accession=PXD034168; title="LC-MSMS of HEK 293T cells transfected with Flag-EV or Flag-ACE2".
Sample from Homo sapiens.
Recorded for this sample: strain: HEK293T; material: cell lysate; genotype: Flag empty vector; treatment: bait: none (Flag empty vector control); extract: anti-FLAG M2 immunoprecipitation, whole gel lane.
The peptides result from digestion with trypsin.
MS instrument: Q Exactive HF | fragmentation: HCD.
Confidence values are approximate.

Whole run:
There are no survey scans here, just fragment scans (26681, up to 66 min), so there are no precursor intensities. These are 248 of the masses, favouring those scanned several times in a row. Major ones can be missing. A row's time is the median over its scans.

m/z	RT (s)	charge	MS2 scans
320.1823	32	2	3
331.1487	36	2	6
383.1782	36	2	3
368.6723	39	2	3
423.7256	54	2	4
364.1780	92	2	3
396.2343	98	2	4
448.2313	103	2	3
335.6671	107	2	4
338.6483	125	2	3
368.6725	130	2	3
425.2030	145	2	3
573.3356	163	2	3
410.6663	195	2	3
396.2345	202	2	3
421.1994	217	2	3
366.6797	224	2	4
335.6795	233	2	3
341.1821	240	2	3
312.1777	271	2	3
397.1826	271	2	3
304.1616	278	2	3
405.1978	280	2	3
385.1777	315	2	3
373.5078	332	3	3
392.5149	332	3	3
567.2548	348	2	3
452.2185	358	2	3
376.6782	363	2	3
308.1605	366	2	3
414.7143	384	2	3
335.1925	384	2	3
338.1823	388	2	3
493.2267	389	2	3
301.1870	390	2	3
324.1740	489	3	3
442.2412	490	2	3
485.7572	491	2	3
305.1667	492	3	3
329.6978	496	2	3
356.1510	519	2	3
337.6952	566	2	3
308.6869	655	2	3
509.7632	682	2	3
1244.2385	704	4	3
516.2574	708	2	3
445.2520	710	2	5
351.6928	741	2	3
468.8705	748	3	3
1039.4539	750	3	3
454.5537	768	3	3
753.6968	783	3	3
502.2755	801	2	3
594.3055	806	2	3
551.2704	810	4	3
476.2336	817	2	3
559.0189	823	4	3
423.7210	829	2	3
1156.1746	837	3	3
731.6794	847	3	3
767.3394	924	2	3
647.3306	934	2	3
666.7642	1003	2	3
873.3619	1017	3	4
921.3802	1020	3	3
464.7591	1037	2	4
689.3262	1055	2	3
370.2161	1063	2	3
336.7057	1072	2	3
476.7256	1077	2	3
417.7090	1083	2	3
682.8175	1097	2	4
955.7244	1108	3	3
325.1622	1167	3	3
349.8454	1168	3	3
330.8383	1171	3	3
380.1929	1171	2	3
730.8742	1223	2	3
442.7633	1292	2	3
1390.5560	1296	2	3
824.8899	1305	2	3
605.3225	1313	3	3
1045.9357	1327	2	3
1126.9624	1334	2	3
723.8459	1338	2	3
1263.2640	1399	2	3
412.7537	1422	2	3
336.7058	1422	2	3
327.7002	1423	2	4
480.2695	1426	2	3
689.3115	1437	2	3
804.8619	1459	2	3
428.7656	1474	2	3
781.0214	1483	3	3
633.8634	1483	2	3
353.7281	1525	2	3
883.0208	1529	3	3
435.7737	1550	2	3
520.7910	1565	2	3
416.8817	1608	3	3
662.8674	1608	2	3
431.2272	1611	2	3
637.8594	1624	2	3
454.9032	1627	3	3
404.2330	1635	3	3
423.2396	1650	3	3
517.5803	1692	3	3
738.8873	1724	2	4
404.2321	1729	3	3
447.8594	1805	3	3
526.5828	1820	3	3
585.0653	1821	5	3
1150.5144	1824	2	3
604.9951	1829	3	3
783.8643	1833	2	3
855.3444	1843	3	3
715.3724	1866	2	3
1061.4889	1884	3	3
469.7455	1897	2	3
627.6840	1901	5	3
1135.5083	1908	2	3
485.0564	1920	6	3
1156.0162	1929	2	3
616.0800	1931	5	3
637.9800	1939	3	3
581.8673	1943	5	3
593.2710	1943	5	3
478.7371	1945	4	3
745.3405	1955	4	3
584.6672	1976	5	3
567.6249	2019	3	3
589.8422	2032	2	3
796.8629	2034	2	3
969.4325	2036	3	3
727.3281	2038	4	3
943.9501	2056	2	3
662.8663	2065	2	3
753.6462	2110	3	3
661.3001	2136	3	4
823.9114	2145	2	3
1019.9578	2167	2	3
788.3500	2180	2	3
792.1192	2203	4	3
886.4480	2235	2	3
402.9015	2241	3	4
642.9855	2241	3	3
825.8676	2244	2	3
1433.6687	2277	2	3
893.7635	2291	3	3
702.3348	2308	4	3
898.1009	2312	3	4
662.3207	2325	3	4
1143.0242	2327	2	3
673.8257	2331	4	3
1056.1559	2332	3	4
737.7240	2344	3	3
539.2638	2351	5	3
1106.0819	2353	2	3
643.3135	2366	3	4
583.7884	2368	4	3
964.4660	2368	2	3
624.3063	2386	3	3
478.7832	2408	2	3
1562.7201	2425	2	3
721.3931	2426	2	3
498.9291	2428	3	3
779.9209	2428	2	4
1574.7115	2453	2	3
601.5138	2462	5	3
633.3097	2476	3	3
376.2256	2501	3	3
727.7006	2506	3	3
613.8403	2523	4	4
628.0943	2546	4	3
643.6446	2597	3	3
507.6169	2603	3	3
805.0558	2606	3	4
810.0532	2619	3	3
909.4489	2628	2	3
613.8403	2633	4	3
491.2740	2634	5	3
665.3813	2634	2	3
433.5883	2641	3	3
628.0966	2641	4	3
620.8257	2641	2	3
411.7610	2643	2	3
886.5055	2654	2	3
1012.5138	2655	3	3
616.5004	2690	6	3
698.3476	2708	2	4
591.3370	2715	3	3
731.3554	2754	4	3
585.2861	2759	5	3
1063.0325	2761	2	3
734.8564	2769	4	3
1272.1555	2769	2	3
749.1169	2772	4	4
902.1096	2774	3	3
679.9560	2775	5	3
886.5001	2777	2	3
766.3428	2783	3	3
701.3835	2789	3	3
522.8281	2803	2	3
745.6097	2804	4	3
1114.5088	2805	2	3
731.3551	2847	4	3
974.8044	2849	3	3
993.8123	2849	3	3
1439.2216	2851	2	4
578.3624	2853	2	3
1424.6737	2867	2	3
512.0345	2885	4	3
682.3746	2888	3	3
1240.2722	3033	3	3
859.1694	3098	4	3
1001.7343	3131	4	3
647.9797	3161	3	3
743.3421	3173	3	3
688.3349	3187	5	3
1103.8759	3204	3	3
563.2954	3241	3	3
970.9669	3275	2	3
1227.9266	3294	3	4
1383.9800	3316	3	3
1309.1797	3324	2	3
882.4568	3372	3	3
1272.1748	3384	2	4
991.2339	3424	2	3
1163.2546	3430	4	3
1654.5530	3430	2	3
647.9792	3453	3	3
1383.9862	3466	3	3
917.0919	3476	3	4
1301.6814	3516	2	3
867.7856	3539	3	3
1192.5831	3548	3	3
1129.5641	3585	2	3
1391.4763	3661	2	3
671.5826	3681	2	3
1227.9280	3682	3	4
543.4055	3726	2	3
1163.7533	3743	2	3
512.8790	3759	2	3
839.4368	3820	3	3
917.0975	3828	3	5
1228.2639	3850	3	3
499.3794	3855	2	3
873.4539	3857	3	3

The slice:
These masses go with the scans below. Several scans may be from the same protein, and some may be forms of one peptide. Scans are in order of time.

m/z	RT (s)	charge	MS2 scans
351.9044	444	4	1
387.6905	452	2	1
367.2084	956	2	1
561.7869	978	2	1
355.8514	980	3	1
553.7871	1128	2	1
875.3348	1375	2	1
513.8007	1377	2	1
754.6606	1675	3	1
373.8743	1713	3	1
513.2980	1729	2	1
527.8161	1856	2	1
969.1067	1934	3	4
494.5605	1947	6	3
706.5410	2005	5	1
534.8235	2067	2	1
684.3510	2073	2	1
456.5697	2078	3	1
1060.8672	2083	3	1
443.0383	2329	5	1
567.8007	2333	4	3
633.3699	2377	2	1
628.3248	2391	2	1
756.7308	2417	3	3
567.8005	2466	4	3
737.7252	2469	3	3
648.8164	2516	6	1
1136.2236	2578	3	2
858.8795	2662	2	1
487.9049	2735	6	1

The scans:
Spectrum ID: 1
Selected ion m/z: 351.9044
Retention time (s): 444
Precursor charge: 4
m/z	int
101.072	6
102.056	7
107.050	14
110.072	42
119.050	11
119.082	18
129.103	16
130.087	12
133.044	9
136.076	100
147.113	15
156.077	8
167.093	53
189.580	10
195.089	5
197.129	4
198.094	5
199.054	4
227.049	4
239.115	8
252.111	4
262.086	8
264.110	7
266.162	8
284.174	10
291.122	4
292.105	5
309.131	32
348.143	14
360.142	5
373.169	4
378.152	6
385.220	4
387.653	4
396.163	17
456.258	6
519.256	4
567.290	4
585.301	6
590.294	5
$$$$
Sequence: (+57.02)-HNSYTC(+57.02)EATHK
Confidence in the match: low
Alternative assignments: H(+57.02)NSYTC(+57.02)EATHK - low
The peaks do not settle the modification site.
Peak identities, assuming the first: 102.056 imm(E), 110.072 imm(H), 129.103 y1-H2O, 130.087 y1-NH3, 133.044 imm(C(cam)), 136.076 imm(Y), 147.113 y1, 167.093 a1, 189.580 b3-H2O++, 195.089 b1, 239.115 internal-TH, 262.086 internal-TC(+57.02), 266.162 y2-H2O, 284.174 y2, 291.122 b2-H2O, 292.105 b2-NH3, 309.131 b2, 373.169 y6++, 378.152 b3-H2O, 385.220 y3, 396.163 b3, 456.258 y4, 567.290 y5-H2O, 585.301 y5

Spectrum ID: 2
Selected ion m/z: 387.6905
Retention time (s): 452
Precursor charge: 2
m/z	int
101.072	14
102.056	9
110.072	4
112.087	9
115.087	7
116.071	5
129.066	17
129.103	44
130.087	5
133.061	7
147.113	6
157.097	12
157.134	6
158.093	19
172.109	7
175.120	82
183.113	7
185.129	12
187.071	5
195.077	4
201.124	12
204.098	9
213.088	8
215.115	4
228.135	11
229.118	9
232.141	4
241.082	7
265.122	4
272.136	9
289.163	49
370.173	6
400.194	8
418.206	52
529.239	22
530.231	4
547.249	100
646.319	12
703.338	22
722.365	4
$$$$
Sequence: QVEDAGR
Confidence in the match: high
Peak identities: 101.072 a1, 102.056 imm(E), 112.087 imm(R-NH3), 129.066 internal-AG, 158.093 y1-NH3, 175.120 y1, 187.071 internal-DA, 201.124 internal-VE-CO, 215.115 y2-NH3, 228.135 b2, 229.118 internal-VE, 232.141 y2, 265.122 y5-H2O++, 400.194 y4-H2O, 418.206 y4, 529.239 y5-H2O, 547.249 y5, 646.319 y6

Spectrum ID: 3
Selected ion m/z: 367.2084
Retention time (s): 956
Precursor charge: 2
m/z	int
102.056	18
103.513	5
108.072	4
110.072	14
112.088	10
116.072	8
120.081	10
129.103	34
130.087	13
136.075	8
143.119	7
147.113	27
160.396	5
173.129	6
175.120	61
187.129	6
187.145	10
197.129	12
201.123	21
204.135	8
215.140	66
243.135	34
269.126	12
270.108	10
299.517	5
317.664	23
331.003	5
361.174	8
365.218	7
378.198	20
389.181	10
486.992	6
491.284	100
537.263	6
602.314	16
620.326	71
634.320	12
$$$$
Sequence: LEISSGK
Confidence in the match: very low
Alternative assignments: LELSSGK - very low; IELSSGK - very low
Mass alone cannot separate the I and L versions.
Peak identities, assuming the first: 102.056 imm(E), 129.103 y1-H2O, 130.087 y1-NH3, 147.113 y1, 173.129 internal-IS-CO, 201.123 internal-IS, 204.135 y2, 215.140 a2, 243.135 b2, 361.174 y4-NH3, 378.198 y4, 491.284 y5, 602.314 y6-H2O, 620.326 y6

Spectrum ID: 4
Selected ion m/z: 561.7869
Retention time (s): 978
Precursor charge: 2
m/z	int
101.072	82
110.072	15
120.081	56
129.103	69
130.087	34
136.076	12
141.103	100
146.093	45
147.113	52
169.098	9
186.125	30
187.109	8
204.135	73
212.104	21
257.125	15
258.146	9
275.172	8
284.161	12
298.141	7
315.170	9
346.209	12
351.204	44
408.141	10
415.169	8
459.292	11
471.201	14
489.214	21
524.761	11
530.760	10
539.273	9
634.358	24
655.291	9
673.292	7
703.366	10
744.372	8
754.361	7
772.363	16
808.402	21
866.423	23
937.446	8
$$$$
Sequence: (+57.02)-KEM(+15.99)PNVFGK
Confidence in the match: moderate
Alternative assignments: K(+57.02)EM(+15.99)PNVFGK - very low
The peaks do not settle the modification site.
Peak identities, assuming the first: 120.081 imm(F), 129.103 y1-H2O, 130.087 y1-NH3, 147.113 y1, 186.125 b1, 187.109 y2-NH3, 204.135 y2, 212.104 internal-PN, 298.141 b2-NH3, 315.170 b2, 351.204 y3, 655.291 b5-H2O, 673.292 b5, 744.372 a6, 754.361 b6-H2O, 772.363 b6, 808.402 y7, 937.446 y8

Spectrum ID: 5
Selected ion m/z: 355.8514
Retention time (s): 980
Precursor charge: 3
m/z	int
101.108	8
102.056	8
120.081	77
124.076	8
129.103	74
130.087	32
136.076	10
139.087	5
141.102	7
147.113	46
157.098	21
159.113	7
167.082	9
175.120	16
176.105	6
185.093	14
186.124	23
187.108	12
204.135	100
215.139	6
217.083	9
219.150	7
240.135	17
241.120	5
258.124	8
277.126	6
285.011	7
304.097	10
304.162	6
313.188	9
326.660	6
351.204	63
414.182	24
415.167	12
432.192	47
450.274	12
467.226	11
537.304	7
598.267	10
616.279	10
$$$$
Sequence: KEM(+15.99)PNVFGK
Confidence in the match: very high
Peak identities: 101.108 a1, 102.056 imm(E), 120.081 imm(F), 129.103 y1-H2O, 130.087 y1-NH3, 147.113 y1, 176.105 y3++, 186.124 y2-H2O, 187.108 y2-NH3, 204.135 y2, 240.135 b2-H2O, 241.120 b2-NH3, 351.204 y3, 450.274 y4, 598.267 b5-H2O, 616.279 b5

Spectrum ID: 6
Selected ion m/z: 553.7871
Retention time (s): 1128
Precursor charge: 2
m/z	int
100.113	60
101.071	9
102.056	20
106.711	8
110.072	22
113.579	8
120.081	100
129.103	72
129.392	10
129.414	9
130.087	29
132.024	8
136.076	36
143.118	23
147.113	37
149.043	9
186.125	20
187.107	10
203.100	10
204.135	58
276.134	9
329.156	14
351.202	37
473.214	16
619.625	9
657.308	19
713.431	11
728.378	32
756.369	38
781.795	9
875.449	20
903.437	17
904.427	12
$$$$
Sequence: K(+57.02)EMPNVFGK
Confidence in the match: very low
Alternative assignments: KEM(+57.02)PNVFGK - very low; KE(+57.02)MPNVFGK - very low; (+57.02)-KEMPNVFGK - very low
The peaks do not settle the modification site.
Peak identities, assuming the first: 102.056 imm(E), 120.081 imm(F), 129.103 y1-H2O, 130.087 y1-NH3, 147.113 y1, 186.125 y2-H2O, 187.107 y2-NH3, 204.135 y2, 329.156 b5++, 351.202 y3, 657.308 b5, 728.378 a6, 756.369 b6, 875.449 a7, 903.437 b7, 904.427 y8-NH3

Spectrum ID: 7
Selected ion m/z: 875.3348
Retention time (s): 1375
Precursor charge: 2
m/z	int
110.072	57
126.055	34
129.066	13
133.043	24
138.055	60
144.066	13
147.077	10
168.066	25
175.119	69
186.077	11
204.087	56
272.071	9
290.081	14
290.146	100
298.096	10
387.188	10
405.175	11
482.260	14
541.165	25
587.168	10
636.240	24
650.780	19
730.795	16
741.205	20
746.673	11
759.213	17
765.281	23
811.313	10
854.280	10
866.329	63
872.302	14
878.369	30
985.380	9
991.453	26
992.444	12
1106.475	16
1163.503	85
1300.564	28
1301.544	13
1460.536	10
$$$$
Sequence: EC(+57.02)C(+57.02)HGDLLEC(+57.02)ADDR
Confidence in the match: very high
Peak identities: 110.072 imm(H), 133.043 imm(C(cam)), 175.119 y1, 272.071 b2-H2O, 290.081 b2, 290.146 y2, 298.096 internal-C(+57.02)H, 405.175 y3, 587.168 b4, 636.240 y5, 650.780 y11++, 730.795 y12++, 741.205 b6-H2O, 759.213 b6, 765.281 y6, 854.280 b7-H2O, 866.329 prec-H2O++, 872.302 b7, 878.369 y7, 985.380 b8, 991.453 y8, 1106.475 y9, 1163.503 y10, 1300.564 y11, 1460.536 b12

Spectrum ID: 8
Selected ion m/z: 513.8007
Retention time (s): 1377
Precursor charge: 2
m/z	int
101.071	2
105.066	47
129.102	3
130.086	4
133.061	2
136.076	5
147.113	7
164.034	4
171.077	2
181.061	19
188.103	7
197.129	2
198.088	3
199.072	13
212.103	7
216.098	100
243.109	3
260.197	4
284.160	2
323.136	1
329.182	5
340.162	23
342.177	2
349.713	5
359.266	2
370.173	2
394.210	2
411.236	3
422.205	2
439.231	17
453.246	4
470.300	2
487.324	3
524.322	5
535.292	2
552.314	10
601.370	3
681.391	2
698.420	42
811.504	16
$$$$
Sequence: NTLPLNGGLK
Confidence in the match: very high
Peak identities: 129.102 y1-H2O, 130.086 y1-NH3, 147.113 y1, 188.103 a2, 198.088 b2-H2O, 199.072 b2-NH3, 216.098 b2, 260.197 y2, 329.182 b3, 342.177 internal-LNGG, 349.713 y7++, 439.231 internal-PLNGG, 552.314 internal-PLNGGL, 601.370 y6, 681.391 y7-NH3, 698.420 y7, 811.504 y8

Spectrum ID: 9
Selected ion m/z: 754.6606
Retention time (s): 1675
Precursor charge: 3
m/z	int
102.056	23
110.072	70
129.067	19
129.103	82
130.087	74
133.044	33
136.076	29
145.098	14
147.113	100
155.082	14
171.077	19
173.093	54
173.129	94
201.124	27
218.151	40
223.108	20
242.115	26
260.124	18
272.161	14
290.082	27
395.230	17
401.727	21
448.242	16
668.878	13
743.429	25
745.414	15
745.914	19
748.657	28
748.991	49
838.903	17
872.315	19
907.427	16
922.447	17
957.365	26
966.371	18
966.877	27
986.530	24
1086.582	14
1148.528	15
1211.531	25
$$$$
Sequence: EC(+57.02)C(+57.02)HGDLLEC(+57.02)ADD(+14.02)RADLAK
Confidence in the match: very low
Alternative assignments: EC(+57.02)C(+57.02)HGDLLEC(+57.02)ADDRAD(+14.02)LAK - very low; EC(+57.02)C(+57.02)HGDLLEC(+57.02)ADDR(+14.02)ADLAK - very low
The peaks do not settle the modification site.
Peak identities, assuming the first: 102.056 a1, 110.072 imm(H), 129.103 y1-H2O, 130.087 y1-NH3, 133.044 imm(C(cam)), 147.113 y1, 201.124 y2-NH3, 218.151 y2, 290.082 b2, 401.727 y7++, 748.657 prec-H2O+++, 748.991 prec-NH3+++, 957.365 b16-H2O++, 966.371 b16++, 966.877 b16++ isotope

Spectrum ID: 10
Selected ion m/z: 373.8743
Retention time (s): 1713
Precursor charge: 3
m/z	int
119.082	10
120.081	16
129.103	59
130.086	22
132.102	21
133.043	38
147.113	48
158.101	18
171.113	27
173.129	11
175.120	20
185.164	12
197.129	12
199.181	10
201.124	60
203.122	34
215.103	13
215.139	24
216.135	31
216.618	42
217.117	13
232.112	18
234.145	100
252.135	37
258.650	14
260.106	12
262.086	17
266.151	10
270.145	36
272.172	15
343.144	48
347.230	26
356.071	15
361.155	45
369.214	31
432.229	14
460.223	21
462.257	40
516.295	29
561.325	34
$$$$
Sequence: VTC(+57.02)VVVDISK
Confidence in the match: very high
Peak identities: 129.103 y1-H2O, 130.086 y1-NH3, 133.043 imm(C(cam)), 147.113 y1, 173.129 a2, 201.124 b2, 215.103 internal-VD, 216.135 y2-H2O, 217.117 y2-NH3, 232.112 internal-C(+57.02)V-CO, 234.145 y2, 260.106 internal-C(+57.02)V, 262.086 internal-TC(+57.02), 343.144 b3-H2O, 347.230 y3, 361.155 b3, 432.229 a4, 460.223 b4, 462.257 y4, 561.325 y5

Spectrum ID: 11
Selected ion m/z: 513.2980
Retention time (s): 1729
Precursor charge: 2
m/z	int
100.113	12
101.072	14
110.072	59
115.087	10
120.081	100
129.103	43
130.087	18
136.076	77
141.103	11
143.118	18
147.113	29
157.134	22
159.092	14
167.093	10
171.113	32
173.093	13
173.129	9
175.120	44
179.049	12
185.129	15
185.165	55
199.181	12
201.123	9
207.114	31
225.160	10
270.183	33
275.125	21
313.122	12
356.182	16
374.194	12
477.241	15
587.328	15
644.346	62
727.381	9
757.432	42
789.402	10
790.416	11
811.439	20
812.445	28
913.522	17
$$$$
Sequence: unassigned

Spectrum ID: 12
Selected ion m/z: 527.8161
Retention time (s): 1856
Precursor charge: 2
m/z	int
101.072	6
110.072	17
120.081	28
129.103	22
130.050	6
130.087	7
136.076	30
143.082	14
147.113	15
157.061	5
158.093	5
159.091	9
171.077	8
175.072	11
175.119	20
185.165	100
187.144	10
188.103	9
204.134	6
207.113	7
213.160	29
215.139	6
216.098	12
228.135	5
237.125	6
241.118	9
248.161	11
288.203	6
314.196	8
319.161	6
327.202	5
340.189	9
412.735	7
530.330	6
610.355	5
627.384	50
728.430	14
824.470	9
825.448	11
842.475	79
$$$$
Sequence: VINTPEILR
Confidence in the match: very high
Peak identities: 158.093 y1-NH3, 175.119 y1, 185.165 a2, 188.103 internal-NT-CO, 213.160 b2, 216.098 internal-NT, 228.135 internal-IN, 288.203 y2, 314.196 y5++, 327.202 b3, 340.189 internal-PEI, 412.735 y7-H2O++, 530.330 y4, 610.355 y5-NH3, 627.384 y5, 728.430 y6, 824.470 y7-H2O, 825.448 y7-NH3, 842.475 y7

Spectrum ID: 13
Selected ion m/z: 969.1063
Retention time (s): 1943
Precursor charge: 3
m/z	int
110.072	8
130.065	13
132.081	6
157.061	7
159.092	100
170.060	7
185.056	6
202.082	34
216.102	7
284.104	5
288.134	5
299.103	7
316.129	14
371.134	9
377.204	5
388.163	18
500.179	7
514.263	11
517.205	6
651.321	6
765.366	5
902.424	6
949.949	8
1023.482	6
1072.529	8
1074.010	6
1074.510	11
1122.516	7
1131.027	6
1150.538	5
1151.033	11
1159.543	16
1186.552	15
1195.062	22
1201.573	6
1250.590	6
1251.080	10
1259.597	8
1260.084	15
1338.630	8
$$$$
Sequence: SNWEAGNTFTC(+57.02)SVLHEGLHNHHTEK
Confidence in the match: very high
Peak identities: 110.072 imm(H), 159.092 imm(W), 185.056 b2-NH3, 202.082 b2, 288.134 internal-WE-CO, 316.129 internal-WE, 371.134 b3-NH3, 377.204 y3, 388.163 b3, 500.179 b4-NH3, 514.263 y4, 517.205 b4, 651.321 y5, 765.366 y6, 902.424 y7, 949.949 y16++, 1023.482 y17++, 1072.529 y9, 1074.010 y18++, 1074.510 y18++ isotope, 1122.516 y19-NH3++, 1131.027 y19++, 1150.538 y20-H2O++, 1151.033 y20-NH3++, 1159.543 y20++, 1186.552 y21-NH3++, 1195.062 y21++, 1201.573 y10, 1251.080 y22-NH3++, 1338.630 y11

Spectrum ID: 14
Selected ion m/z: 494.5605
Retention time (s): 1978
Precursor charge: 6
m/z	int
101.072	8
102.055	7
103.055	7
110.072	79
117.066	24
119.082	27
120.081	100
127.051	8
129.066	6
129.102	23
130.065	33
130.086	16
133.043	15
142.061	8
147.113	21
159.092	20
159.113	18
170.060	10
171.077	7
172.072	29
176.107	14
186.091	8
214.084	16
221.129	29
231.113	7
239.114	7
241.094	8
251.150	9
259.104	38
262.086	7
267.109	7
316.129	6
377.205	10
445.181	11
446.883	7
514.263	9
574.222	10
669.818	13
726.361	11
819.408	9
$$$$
Sequence: (+57.02)-SNWEAGNTFTC(+57.02)SVLHEGLHNHHTEK
Confidence in the match: low
Peak identities: 101.072 internal-AG-CO, 102.055 imm(E), 110.072 imm(H), 117.066 a1, 120.081 imm(F), 129.066 internal-AG, 129.102 y1-H2O, 130.086 y1-NH3, 133.043 imm(C(cam)), 147.113 y1, 159.092 imm(W), 172.072 internal-GN, 239.114 internal-HT, 241.094 b2-H2O, 251.150 internal-LH, 259.104 b2, 262.086 internal-TC(+57.02), 267.109 internal-HE, 316.129 internal-WE, 377.205 y3, 445.181 b3, 446.883 y11+++, 514.263 y4, 574.222 b4, 669.818 y11++, 726.361 y12++, 819.408 y14++

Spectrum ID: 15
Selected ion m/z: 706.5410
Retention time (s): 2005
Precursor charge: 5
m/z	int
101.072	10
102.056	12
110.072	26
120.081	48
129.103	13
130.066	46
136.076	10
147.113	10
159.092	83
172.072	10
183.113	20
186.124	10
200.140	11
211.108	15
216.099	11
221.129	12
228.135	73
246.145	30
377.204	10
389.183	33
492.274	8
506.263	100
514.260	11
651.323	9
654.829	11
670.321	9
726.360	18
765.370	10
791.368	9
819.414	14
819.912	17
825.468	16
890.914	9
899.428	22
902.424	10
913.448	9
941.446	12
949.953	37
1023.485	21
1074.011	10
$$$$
Sequence: no reliable match

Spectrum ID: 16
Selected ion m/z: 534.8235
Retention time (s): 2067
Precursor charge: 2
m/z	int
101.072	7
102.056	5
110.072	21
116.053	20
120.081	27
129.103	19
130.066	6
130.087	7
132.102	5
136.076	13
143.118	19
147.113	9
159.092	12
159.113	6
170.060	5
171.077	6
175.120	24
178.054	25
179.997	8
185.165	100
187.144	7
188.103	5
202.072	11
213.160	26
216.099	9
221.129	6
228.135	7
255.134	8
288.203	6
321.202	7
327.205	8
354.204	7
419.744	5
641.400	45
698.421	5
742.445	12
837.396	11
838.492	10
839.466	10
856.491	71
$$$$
Against scan 12, the neutral mass is about 14.01 Da heavier. The peaks in common include scan 12's b2, b3, y1 and y2. Moved by the same mass, divided by the ion's charge: scan 12's y5 to 641.400, y5++ to 321.202, y6 to 742.445, y7 to 856.491.
Sequence: VINTPE(+14.02)ILR
Confidence in the match: high
Peak identities: 175.120 y1, 185.165 a2, 188.103 internal-NT-CO, 213.160 b2, 216.099 internal-NT, 228.135 internal-IN, 288.203 y2, 321.202 y5++, 327.205 b3, 354.204 internal-PE(+14.02)I, 419.744 y7-H2O++, 641.400 y5, 742.445 y6, 839.466 y7-NH3, 856.491 y7

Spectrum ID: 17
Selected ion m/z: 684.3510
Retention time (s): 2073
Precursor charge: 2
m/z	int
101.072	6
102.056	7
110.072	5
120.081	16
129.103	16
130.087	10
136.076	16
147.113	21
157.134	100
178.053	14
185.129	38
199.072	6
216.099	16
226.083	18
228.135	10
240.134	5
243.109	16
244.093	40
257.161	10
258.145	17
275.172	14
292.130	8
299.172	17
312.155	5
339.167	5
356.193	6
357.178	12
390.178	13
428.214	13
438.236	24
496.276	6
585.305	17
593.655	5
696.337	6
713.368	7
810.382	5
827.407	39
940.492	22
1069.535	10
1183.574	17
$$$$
Sequence: ALNEINQFYQK
Confidence in the match: very high
Peak identities: 101.072 imm(Q), 102.056 imm(E), 120.081 imm(F), 129.103 y1-H2O, 130.087 y1-NH3, 136.076 imm(Y), 147.113 y1, 157.134 a2, 185.129 b2, 216.099 internal-NE-CO, 226.083 internal-NE-H2O, 228.135 internal-LN, 243.109 internal-NQ, 244.093 internal-NE, 257.161 y2-H2O, 258.145 y2-NH3, 275.172 y2, 292.130 internal-YQ, 299.172 b3, 339.167 internal-LNE-H2O, 356.193 internal-INQ, 357.178 internal-LNE, 390.178 internal-NQF, 428.214 b4, 438.236 y3, 585.305 y4, 696.337 y5-NH3, 713.368 y5, 810.382 y6-NH3, 827.407 y6, 940.492 y7, 1069.535 y8, 1183.574 y9

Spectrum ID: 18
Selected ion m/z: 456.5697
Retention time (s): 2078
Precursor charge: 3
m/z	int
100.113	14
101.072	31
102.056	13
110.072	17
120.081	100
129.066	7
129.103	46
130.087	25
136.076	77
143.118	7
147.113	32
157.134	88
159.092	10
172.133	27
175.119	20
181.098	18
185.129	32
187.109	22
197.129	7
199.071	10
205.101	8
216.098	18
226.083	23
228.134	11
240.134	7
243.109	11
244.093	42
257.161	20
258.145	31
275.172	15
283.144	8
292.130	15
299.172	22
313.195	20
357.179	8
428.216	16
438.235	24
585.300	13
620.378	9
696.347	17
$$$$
Same neutral mass as scan 17, at another charge and at about the same time. The peaks in common include that scan's b2, b3, b4, y1, y2, y3 and y4.
Sequence: ALNEINQFYQK
Confidence in the match: very high
Peak identities: 101.072 imm(Q), 102.056 imm(E), 120.081 imm(F), 129.103 y1-H2O, 130.087 y1-NH3, 136.076 imm(Y), 147.113 y1, 157.134 a2, 185.129 b2, 216.098 internal-NE-CO, 226.083 internal-NE-H2O, 228.134 internal-LN, 243.109 internal-NQ, 244.093 internal-NE, 257.161 y2-H2O, 258.145 y2-NH3, 275.172 y2, 292.130 internal-YQ, 299.172 b3, 357.179 internal-LNE, 428.216 b4, 438.235 y3, 585.300 y4

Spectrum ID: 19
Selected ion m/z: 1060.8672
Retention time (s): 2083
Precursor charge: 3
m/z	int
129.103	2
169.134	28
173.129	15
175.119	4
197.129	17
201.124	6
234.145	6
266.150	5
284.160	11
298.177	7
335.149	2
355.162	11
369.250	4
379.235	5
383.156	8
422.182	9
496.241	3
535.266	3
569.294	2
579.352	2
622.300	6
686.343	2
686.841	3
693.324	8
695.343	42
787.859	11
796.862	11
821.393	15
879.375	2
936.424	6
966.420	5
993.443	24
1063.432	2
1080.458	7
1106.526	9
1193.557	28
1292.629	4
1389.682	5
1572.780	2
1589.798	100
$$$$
Sequence: unassigned

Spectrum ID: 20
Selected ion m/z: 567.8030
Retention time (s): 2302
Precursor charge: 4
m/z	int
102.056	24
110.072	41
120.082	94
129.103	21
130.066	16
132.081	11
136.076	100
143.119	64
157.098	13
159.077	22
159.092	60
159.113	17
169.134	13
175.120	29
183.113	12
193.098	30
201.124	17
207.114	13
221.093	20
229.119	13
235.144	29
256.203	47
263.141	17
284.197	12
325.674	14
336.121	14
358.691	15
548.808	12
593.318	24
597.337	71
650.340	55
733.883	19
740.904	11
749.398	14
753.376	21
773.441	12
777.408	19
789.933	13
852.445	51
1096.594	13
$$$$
Sequence: LDGYELPSSLPPHLVPPSH(+57.02)R
Confidence in the match: very low
Peak identities: 102.056 imm(E), 110.072 imm(H), 136.076 imm(Y), 175.120 y1, 201.124 a2, 229.119 b2, 325.674 y5++, 336.121 internal-DGY, 548.808 y9++, 597.337 y10++, 650.340 y5, 740.904 y13++, 749.398 y6, 1096.594 y9

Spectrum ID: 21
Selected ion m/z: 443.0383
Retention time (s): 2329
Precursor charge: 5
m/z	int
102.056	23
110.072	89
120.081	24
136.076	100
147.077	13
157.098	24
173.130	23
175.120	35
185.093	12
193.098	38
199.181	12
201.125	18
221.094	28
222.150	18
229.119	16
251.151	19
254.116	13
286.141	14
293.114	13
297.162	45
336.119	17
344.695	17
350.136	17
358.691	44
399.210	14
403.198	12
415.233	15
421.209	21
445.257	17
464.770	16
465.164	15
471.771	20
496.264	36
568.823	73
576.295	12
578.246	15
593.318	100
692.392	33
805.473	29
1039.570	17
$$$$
Sequence: LDGYELPSSLPPHLVPPSHR
Confidence in the match: very high
Peak identities: 102.056 imm(E), 110.072 imm(H), 136.076 imm(Y), 157.098 internal-PS-CO, 175.120 y1, 185.093 internal-PS, 193.098 internal-GY-CO, 201.125 a2, 221.094 internal-GY, 229.119 b2, 251.151 internal-HL, 286.141 b3, 293.114 internal-YE, 297.162 y5++, 336.119 internal-DGY, 350.136 internal-GYE, 399.210 y3, 445.257 internal-LPPH, 465.164 internal-DGYE, 471.771 y8++, 496.264 y4, 568.823 y10++, 576.295 y5-NH3, 578.246 b5, 593.318 y5, 692.392 y6, 805.473 y7

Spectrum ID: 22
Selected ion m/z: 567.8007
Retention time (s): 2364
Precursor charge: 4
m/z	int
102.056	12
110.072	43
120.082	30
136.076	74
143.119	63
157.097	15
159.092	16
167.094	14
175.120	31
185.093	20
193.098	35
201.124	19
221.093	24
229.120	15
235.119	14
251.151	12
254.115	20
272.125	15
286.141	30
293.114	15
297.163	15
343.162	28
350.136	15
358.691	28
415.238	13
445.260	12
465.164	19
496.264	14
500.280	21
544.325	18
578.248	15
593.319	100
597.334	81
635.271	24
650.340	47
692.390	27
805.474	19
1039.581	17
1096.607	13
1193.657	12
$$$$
Relative to scan 21, this peptide measures about 57.02 Da heavier. Recurring here: that scan's b3, b5, y1, y4, y5, y5++, y6 and y7. Shifted by that mass, divided by the ion's charge: scan 21's y8++ to 500.280, y10++ to 597.334.
Sequence: LDGYELPSSLPPH(+57.02)LVPPSHR
Confidence in the match: moderate
Peak identities: 102.056 imm(E), 110.072 imm(H), 136.076 imm(Y), 157.097 internal-PS-CO, 175.120 y1, 185.093 internal-PS, 193.098 internal-GY-CO, 201.124 a2, 221.093 internal-GY, 229.120 b2, 254.115 internal-PSS-H2O, 272.125 internal-PSS, 286.141 b3, 293.114 internal-YE, 297.163 y5++, 350.136 internal-GYE, 465.164 internal-DGYE, 496.264 y4, 500.280 y8++, 578.248 b5, 593.319 y5, 597.334 y10++, 692.390 y6, 805.474 y7, 1096.607 y9, 1193.657 y10

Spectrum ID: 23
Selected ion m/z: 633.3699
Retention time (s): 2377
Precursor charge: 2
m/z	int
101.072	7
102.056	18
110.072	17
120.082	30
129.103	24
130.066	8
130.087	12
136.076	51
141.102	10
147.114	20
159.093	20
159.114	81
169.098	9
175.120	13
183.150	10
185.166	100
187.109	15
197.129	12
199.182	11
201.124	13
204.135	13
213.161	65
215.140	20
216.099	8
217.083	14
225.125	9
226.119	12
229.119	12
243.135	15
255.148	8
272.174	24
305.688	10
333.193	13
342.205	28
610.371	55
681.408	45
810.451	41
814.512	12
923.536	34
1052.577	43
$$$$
Sequence: LVELYRSTKR selected as M+1
Confidence in the match: very low
Peak identities: 102.056 imm(E), 136.076 imm(Y), 175.120 y1, 185.166 a2, 213.161 b2, 342.205 b3, 810.451 y6, 923.536 y7, 1052.577 y8

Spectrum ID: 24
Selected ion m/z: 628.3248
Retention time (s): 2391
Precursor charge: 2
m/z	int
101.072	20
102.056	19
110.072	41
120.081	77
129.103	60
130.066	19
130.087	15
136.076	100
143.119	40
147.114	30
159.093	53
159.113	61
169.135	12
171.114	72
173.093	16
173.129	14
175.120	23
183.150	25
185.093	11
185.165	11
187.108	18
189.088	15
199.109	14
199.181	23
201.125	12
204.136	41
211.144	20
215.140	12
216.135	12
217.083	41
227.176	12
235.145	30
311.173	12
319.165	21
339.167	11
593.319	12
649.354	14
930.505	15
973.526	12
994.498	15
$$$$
Sequence: unidentified

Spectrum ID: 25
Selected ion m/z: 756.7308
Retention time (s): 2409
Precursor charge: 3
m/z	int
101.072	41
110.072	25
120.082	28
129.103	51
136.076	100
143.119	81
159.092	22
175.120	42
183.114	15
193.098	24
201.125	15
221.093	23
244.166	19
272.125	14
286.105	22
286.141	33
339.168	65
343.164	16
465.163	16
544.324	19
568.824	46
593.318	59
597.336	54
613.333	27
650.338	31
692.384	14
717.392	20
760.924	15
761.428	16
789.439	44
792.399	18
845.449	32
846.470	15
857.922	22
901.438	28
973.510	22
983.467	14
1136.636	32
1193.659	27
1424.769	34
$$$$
Sequence: (+57.02)-LDGYELPSSLPPHLVPPSHR
Confidence in the match: very low
Alternative assignments: LD(+57.02)GYELPSSLPPHLVPPSHR - very low
The peaks do not settle the modification site.
Peak identities, assuming the first: 110.072 imm(H), 136.076 imm(Y), 143.119 a1, 175.120 y1, 272.125 internal-PSS, 286.141 b2, 343.164 b3, 465.163 internal-DGYE, 544.324 internal-PPHLV, 568.824 y10++, 593.318 y5, 692.384 y6, 760.924 y14++, 761.428 y14++ isotope, 1136.636 y10

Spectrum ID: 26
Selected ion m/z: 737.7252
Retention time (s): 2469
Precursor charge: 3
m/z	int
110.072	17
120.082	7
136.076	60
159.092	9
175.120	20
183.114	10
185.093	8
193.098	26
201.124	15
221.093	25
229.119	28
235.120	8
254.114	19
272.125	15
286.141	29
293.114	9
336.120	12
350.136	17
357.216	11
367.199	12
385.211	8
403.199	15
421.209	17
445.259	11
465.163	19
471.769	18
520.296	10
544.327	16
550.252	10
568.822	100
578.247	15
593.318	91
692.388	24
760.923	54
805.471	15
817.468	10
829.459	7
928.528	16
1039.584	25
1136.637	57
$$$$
Same neutral mass as scan 21, at another charge, but 2 min later. The peaks in common include that scan's b3, b5, y1, y5, y6, y7, y8++ and y10++.
Sequence: LDGYELPSSLPPHLVPPSHR
Confidence in the match: very high
Peak identities: 110.072 imm(H), 136.076 imm(Y), 175.120 y1, 185.093 internal-PS, 193.098 internal-GY-CO, 201.124 a2, 221.093 internal-GY, 229.119 b2, 235.120 internal-PH, 254.114 internal-PSS-H2O, 272.125 internal-PSS, 286.141 b3, 293.114 internal-YE, 336.120 internal-DGY, 350.136 internal-GYE, 385.211 internal-LPSS, 445.259 internal-LPPH, 465.163 internal-DGYE, 471.769 y8++, 520.296 y9++, 544.327 internal-PPHLV, 550.252 a5, 568.822 y10++, 578.247 b5, 593.318 y5, 692.388 y6, 760.923 y14++, 805.471 y7, 817.468 y15++, 1039.584 y9, 1136.637 y10

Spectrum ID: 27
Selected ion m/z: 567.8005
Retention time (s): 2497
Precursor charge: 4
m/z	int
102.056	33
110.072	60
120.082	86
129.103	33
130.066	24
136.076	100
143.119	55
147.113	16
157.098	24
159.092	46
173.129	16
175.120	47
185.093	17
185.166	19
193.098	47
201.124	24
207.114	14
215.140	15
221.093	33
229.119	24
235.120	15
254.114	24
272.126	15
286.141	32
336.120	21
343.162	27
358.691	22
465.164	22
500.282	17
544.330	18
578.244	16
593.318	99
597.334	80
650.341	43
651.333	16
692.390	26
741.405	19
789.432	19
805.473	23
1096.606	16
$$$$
Compared with scan 21, the neutral mass is about 57.02 Da heavier. Shared peaks include that scan's b2, b3, b5, y1, y5, y6 and y7. Shifted by that mass, divided by the ion's charge: scan 21's y8++ to 500.282, y10++ to 597.334.
Sequence: LDGYELPSSLPPH(+57.02)LVPPSHR
Confidence in the match: moderate
Peak identities: 102.056 imm(E), 110.072 imm(H), 136.076 imm(Y), 157.098 internal-PS-CO, 175.120 y1, 185.093 internal-PS, 193.098 internal-GY-CO, 201.124 a2, 221.093 internal-GY, 229.119 b2, 254.114 internal-PSS-H2O, 272.126 internal-PSS, 286.141 b3, 336.120 internal-DGY, 465.164 internal-DGYE, 500.282 y8++, 578.244 b5, 593.318 y5, 597.334 y10++, 692.390 y6, 789.432 y14++, 805.473 y7, 1096.606 y9

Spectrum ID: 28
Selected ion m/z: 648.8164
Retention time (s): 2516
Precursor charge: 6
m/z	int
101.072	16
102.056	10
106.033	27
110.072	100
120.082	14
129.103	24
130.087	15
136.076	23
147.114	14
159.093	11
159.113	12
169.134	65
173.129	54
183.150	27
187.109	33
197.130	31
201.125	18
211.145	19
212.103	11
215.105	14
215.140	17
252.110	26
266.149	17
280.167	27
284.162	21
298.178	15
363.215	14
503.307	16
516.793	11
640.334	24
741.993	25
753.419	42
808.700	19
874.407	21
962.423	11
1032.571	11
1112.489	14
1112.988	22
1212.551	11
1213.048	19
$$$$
Sequence: not identified

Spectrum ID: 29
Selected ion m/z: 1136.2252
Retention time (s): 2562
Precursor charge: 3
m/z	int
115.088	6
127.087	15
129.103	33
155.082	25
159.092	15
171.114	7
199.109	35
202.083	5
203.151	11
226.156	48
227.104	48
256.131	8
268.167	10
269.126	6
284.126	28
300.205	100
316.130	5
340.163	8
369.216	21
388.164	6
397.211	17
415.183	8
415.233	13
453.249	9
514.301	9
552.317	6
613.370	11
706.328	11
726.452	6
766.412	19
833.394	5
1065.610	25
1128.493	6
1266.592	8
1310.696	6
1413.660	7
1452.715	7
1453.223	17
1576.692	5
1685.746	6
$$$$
Sequence: none found

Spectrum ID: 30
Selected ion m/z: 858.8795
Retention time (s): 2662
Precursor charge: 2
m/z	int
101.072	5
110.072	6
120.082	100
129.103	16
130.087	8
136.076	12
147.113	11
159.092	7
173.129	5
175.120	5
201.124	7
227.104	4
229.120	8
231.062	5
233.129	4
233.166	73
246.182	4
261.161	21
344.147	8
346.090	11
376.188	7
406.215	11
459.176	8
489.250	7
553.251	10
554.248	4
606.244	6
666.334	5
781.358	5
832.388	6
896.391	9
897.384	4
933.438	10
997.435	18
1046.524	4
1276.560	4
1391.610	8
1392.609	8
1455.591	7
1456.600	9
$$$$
Sequence: no confident match

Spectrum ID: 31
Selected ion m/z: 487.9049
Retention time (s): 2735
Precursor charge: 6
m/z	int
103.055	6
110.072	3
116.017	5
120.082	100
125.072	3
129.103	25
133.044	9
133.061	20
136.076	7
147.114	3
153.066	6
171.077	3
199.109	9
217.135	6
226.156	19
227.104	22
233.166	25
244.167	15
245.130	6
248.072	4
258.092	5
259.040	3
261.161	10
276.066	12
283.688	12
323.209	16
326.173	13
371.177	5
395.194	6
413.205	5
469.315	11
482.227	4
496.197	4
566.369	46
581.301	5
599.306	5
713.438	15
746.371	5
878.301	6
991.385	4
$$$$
Sequence: DC(+57.02)GC(+57.02)KPC(+57.02)IC(+57.02)TVPEVSSVFIFPPKPK
Confidence in the match: high
Peak identities: 120.082 imm(F), 129.103 y1-H2O, 133.044 imm(C(cam)), 147.114 y1, 199.109 internal-PE-CO, 217.135 internal-FP-CO, 226.156 y2-H2O, 227.104 internal-PE, 233.166 internal-FI-CO, 244.167 y2, 245.130 internal-FP, 248.072 a2, 258.092 internal-PC(+57.02), 261.161 internal-FI, 276.066 b2, 283.688 y5++, 323.209 internal-PPK, 326.173 internal-VPE, 371.177 internal-PC(+57.02)I, 413.205 internal-PEVS, 469.315 y4, 496.197 b8++, 566.369 y5, 599.306 internal-PEVSSV, 713.438 y6, 878.301 b7, 991.385 b8

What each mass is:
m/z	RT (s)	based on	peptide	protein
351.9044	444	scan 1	(+57.02)-HNSYTC(+57.02)EATHK (site uncertain)	-
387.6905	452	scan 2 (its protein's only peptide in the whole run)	QVEDAGR	FIBIN (rests on one peptide)
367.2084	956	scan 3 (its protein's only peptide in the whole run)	LEISSGK (I or L uncertain)	C1orf94 (or a close relative) (rests on one peptide)
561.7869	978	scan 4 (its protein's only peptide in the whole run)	(+57.02)-KEM(+15.99)PNVFGK (site uncertain)	EHD1 (rests on one peptide)
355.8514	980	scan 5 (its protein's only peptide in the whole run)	KEM(+15.99)PNVFGK	EHD1 (rests on one peptide)
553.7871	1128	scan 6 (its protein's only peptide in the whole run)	K(+57.02)EMPNVFGK (only a guess)	EHD1, if the peptide is right (rests on one peptide)
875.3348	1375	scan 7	EC(+57.02)C(+57.02)HGDLLEC(+57.02)ADDR	ALB of Bos taurus, a contaminant
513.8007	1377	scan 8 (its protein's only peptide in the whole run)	NTLPLNGGLK	MRPL33 (rests on one peptide)
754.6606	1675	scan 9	EC(+57.02)C(+57.02)HGDLLEC(+57.02)ADD(+14.02)RADLAK (only a guess)	ALB of Bos taurus, a contaminant, if the peptide is right
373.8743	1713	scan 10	VTC(+57.02)VVVDISK	-
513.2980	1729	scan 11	no label	-
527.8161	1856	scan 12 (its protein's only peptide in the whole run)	VINTPEILR	ADAM19 (rests on one peptide)
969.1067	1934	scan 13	SNWEAGNTFTC(+57.02)SVLHEGLHNHHTEK	-
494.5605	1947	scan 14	(+57.02)-SNWEAGNTFTC(+57.02)SVLHEGLHNHHTEK (only a guess)	-
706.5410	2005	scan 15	no label	-
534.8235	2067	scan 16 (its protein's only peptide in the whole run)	VINTPE(+14.02)ILR	ADAM19 (rests on one peptide)
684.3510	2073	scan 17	ALNEINQFYQK	CSN1S2 of Bos taurus, a contaminant
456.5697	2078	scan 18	ALNEINQFYQK	CSN1S2 of Bos taurus, a contaminant
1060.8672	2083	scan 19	no label	-
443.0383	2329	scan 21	LDGYELPSSLPPHLVPPSHR	EHD4
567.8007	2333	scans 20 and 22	LDGYELPSSLPPH(+57.02)LVPPSHR (uncertain)	EHD4, if the peptide is right
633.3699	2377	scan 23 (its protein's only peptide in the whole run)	LVELYRSTKR selected as M+1 (only a guess)	RGPD3 (or a close relative), if the peptide is right (rests on one peptide)
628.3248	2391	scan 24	no label	-
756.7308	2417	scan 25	(+57.02)-LDGYELPSSLPPHLVPPSHR (only a guess)	EHD4, if the peptide is right
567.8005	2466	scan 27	LDGYELPSSLPPH(+57.02)LVPPSHR (uncertain)	EHD4, if the peptide is right
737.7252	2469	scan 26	LDGYELPSSLPPHLVPPSHR	EHD4
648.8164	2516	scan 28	no label	-
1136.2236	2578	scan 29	no label	-
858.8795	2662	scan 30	no label	-
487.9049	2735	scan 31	DC(+57.02)GC(+57.02)KPC(+57.02)IC(+57.02)TVPEVSSVFIFPPKPK	-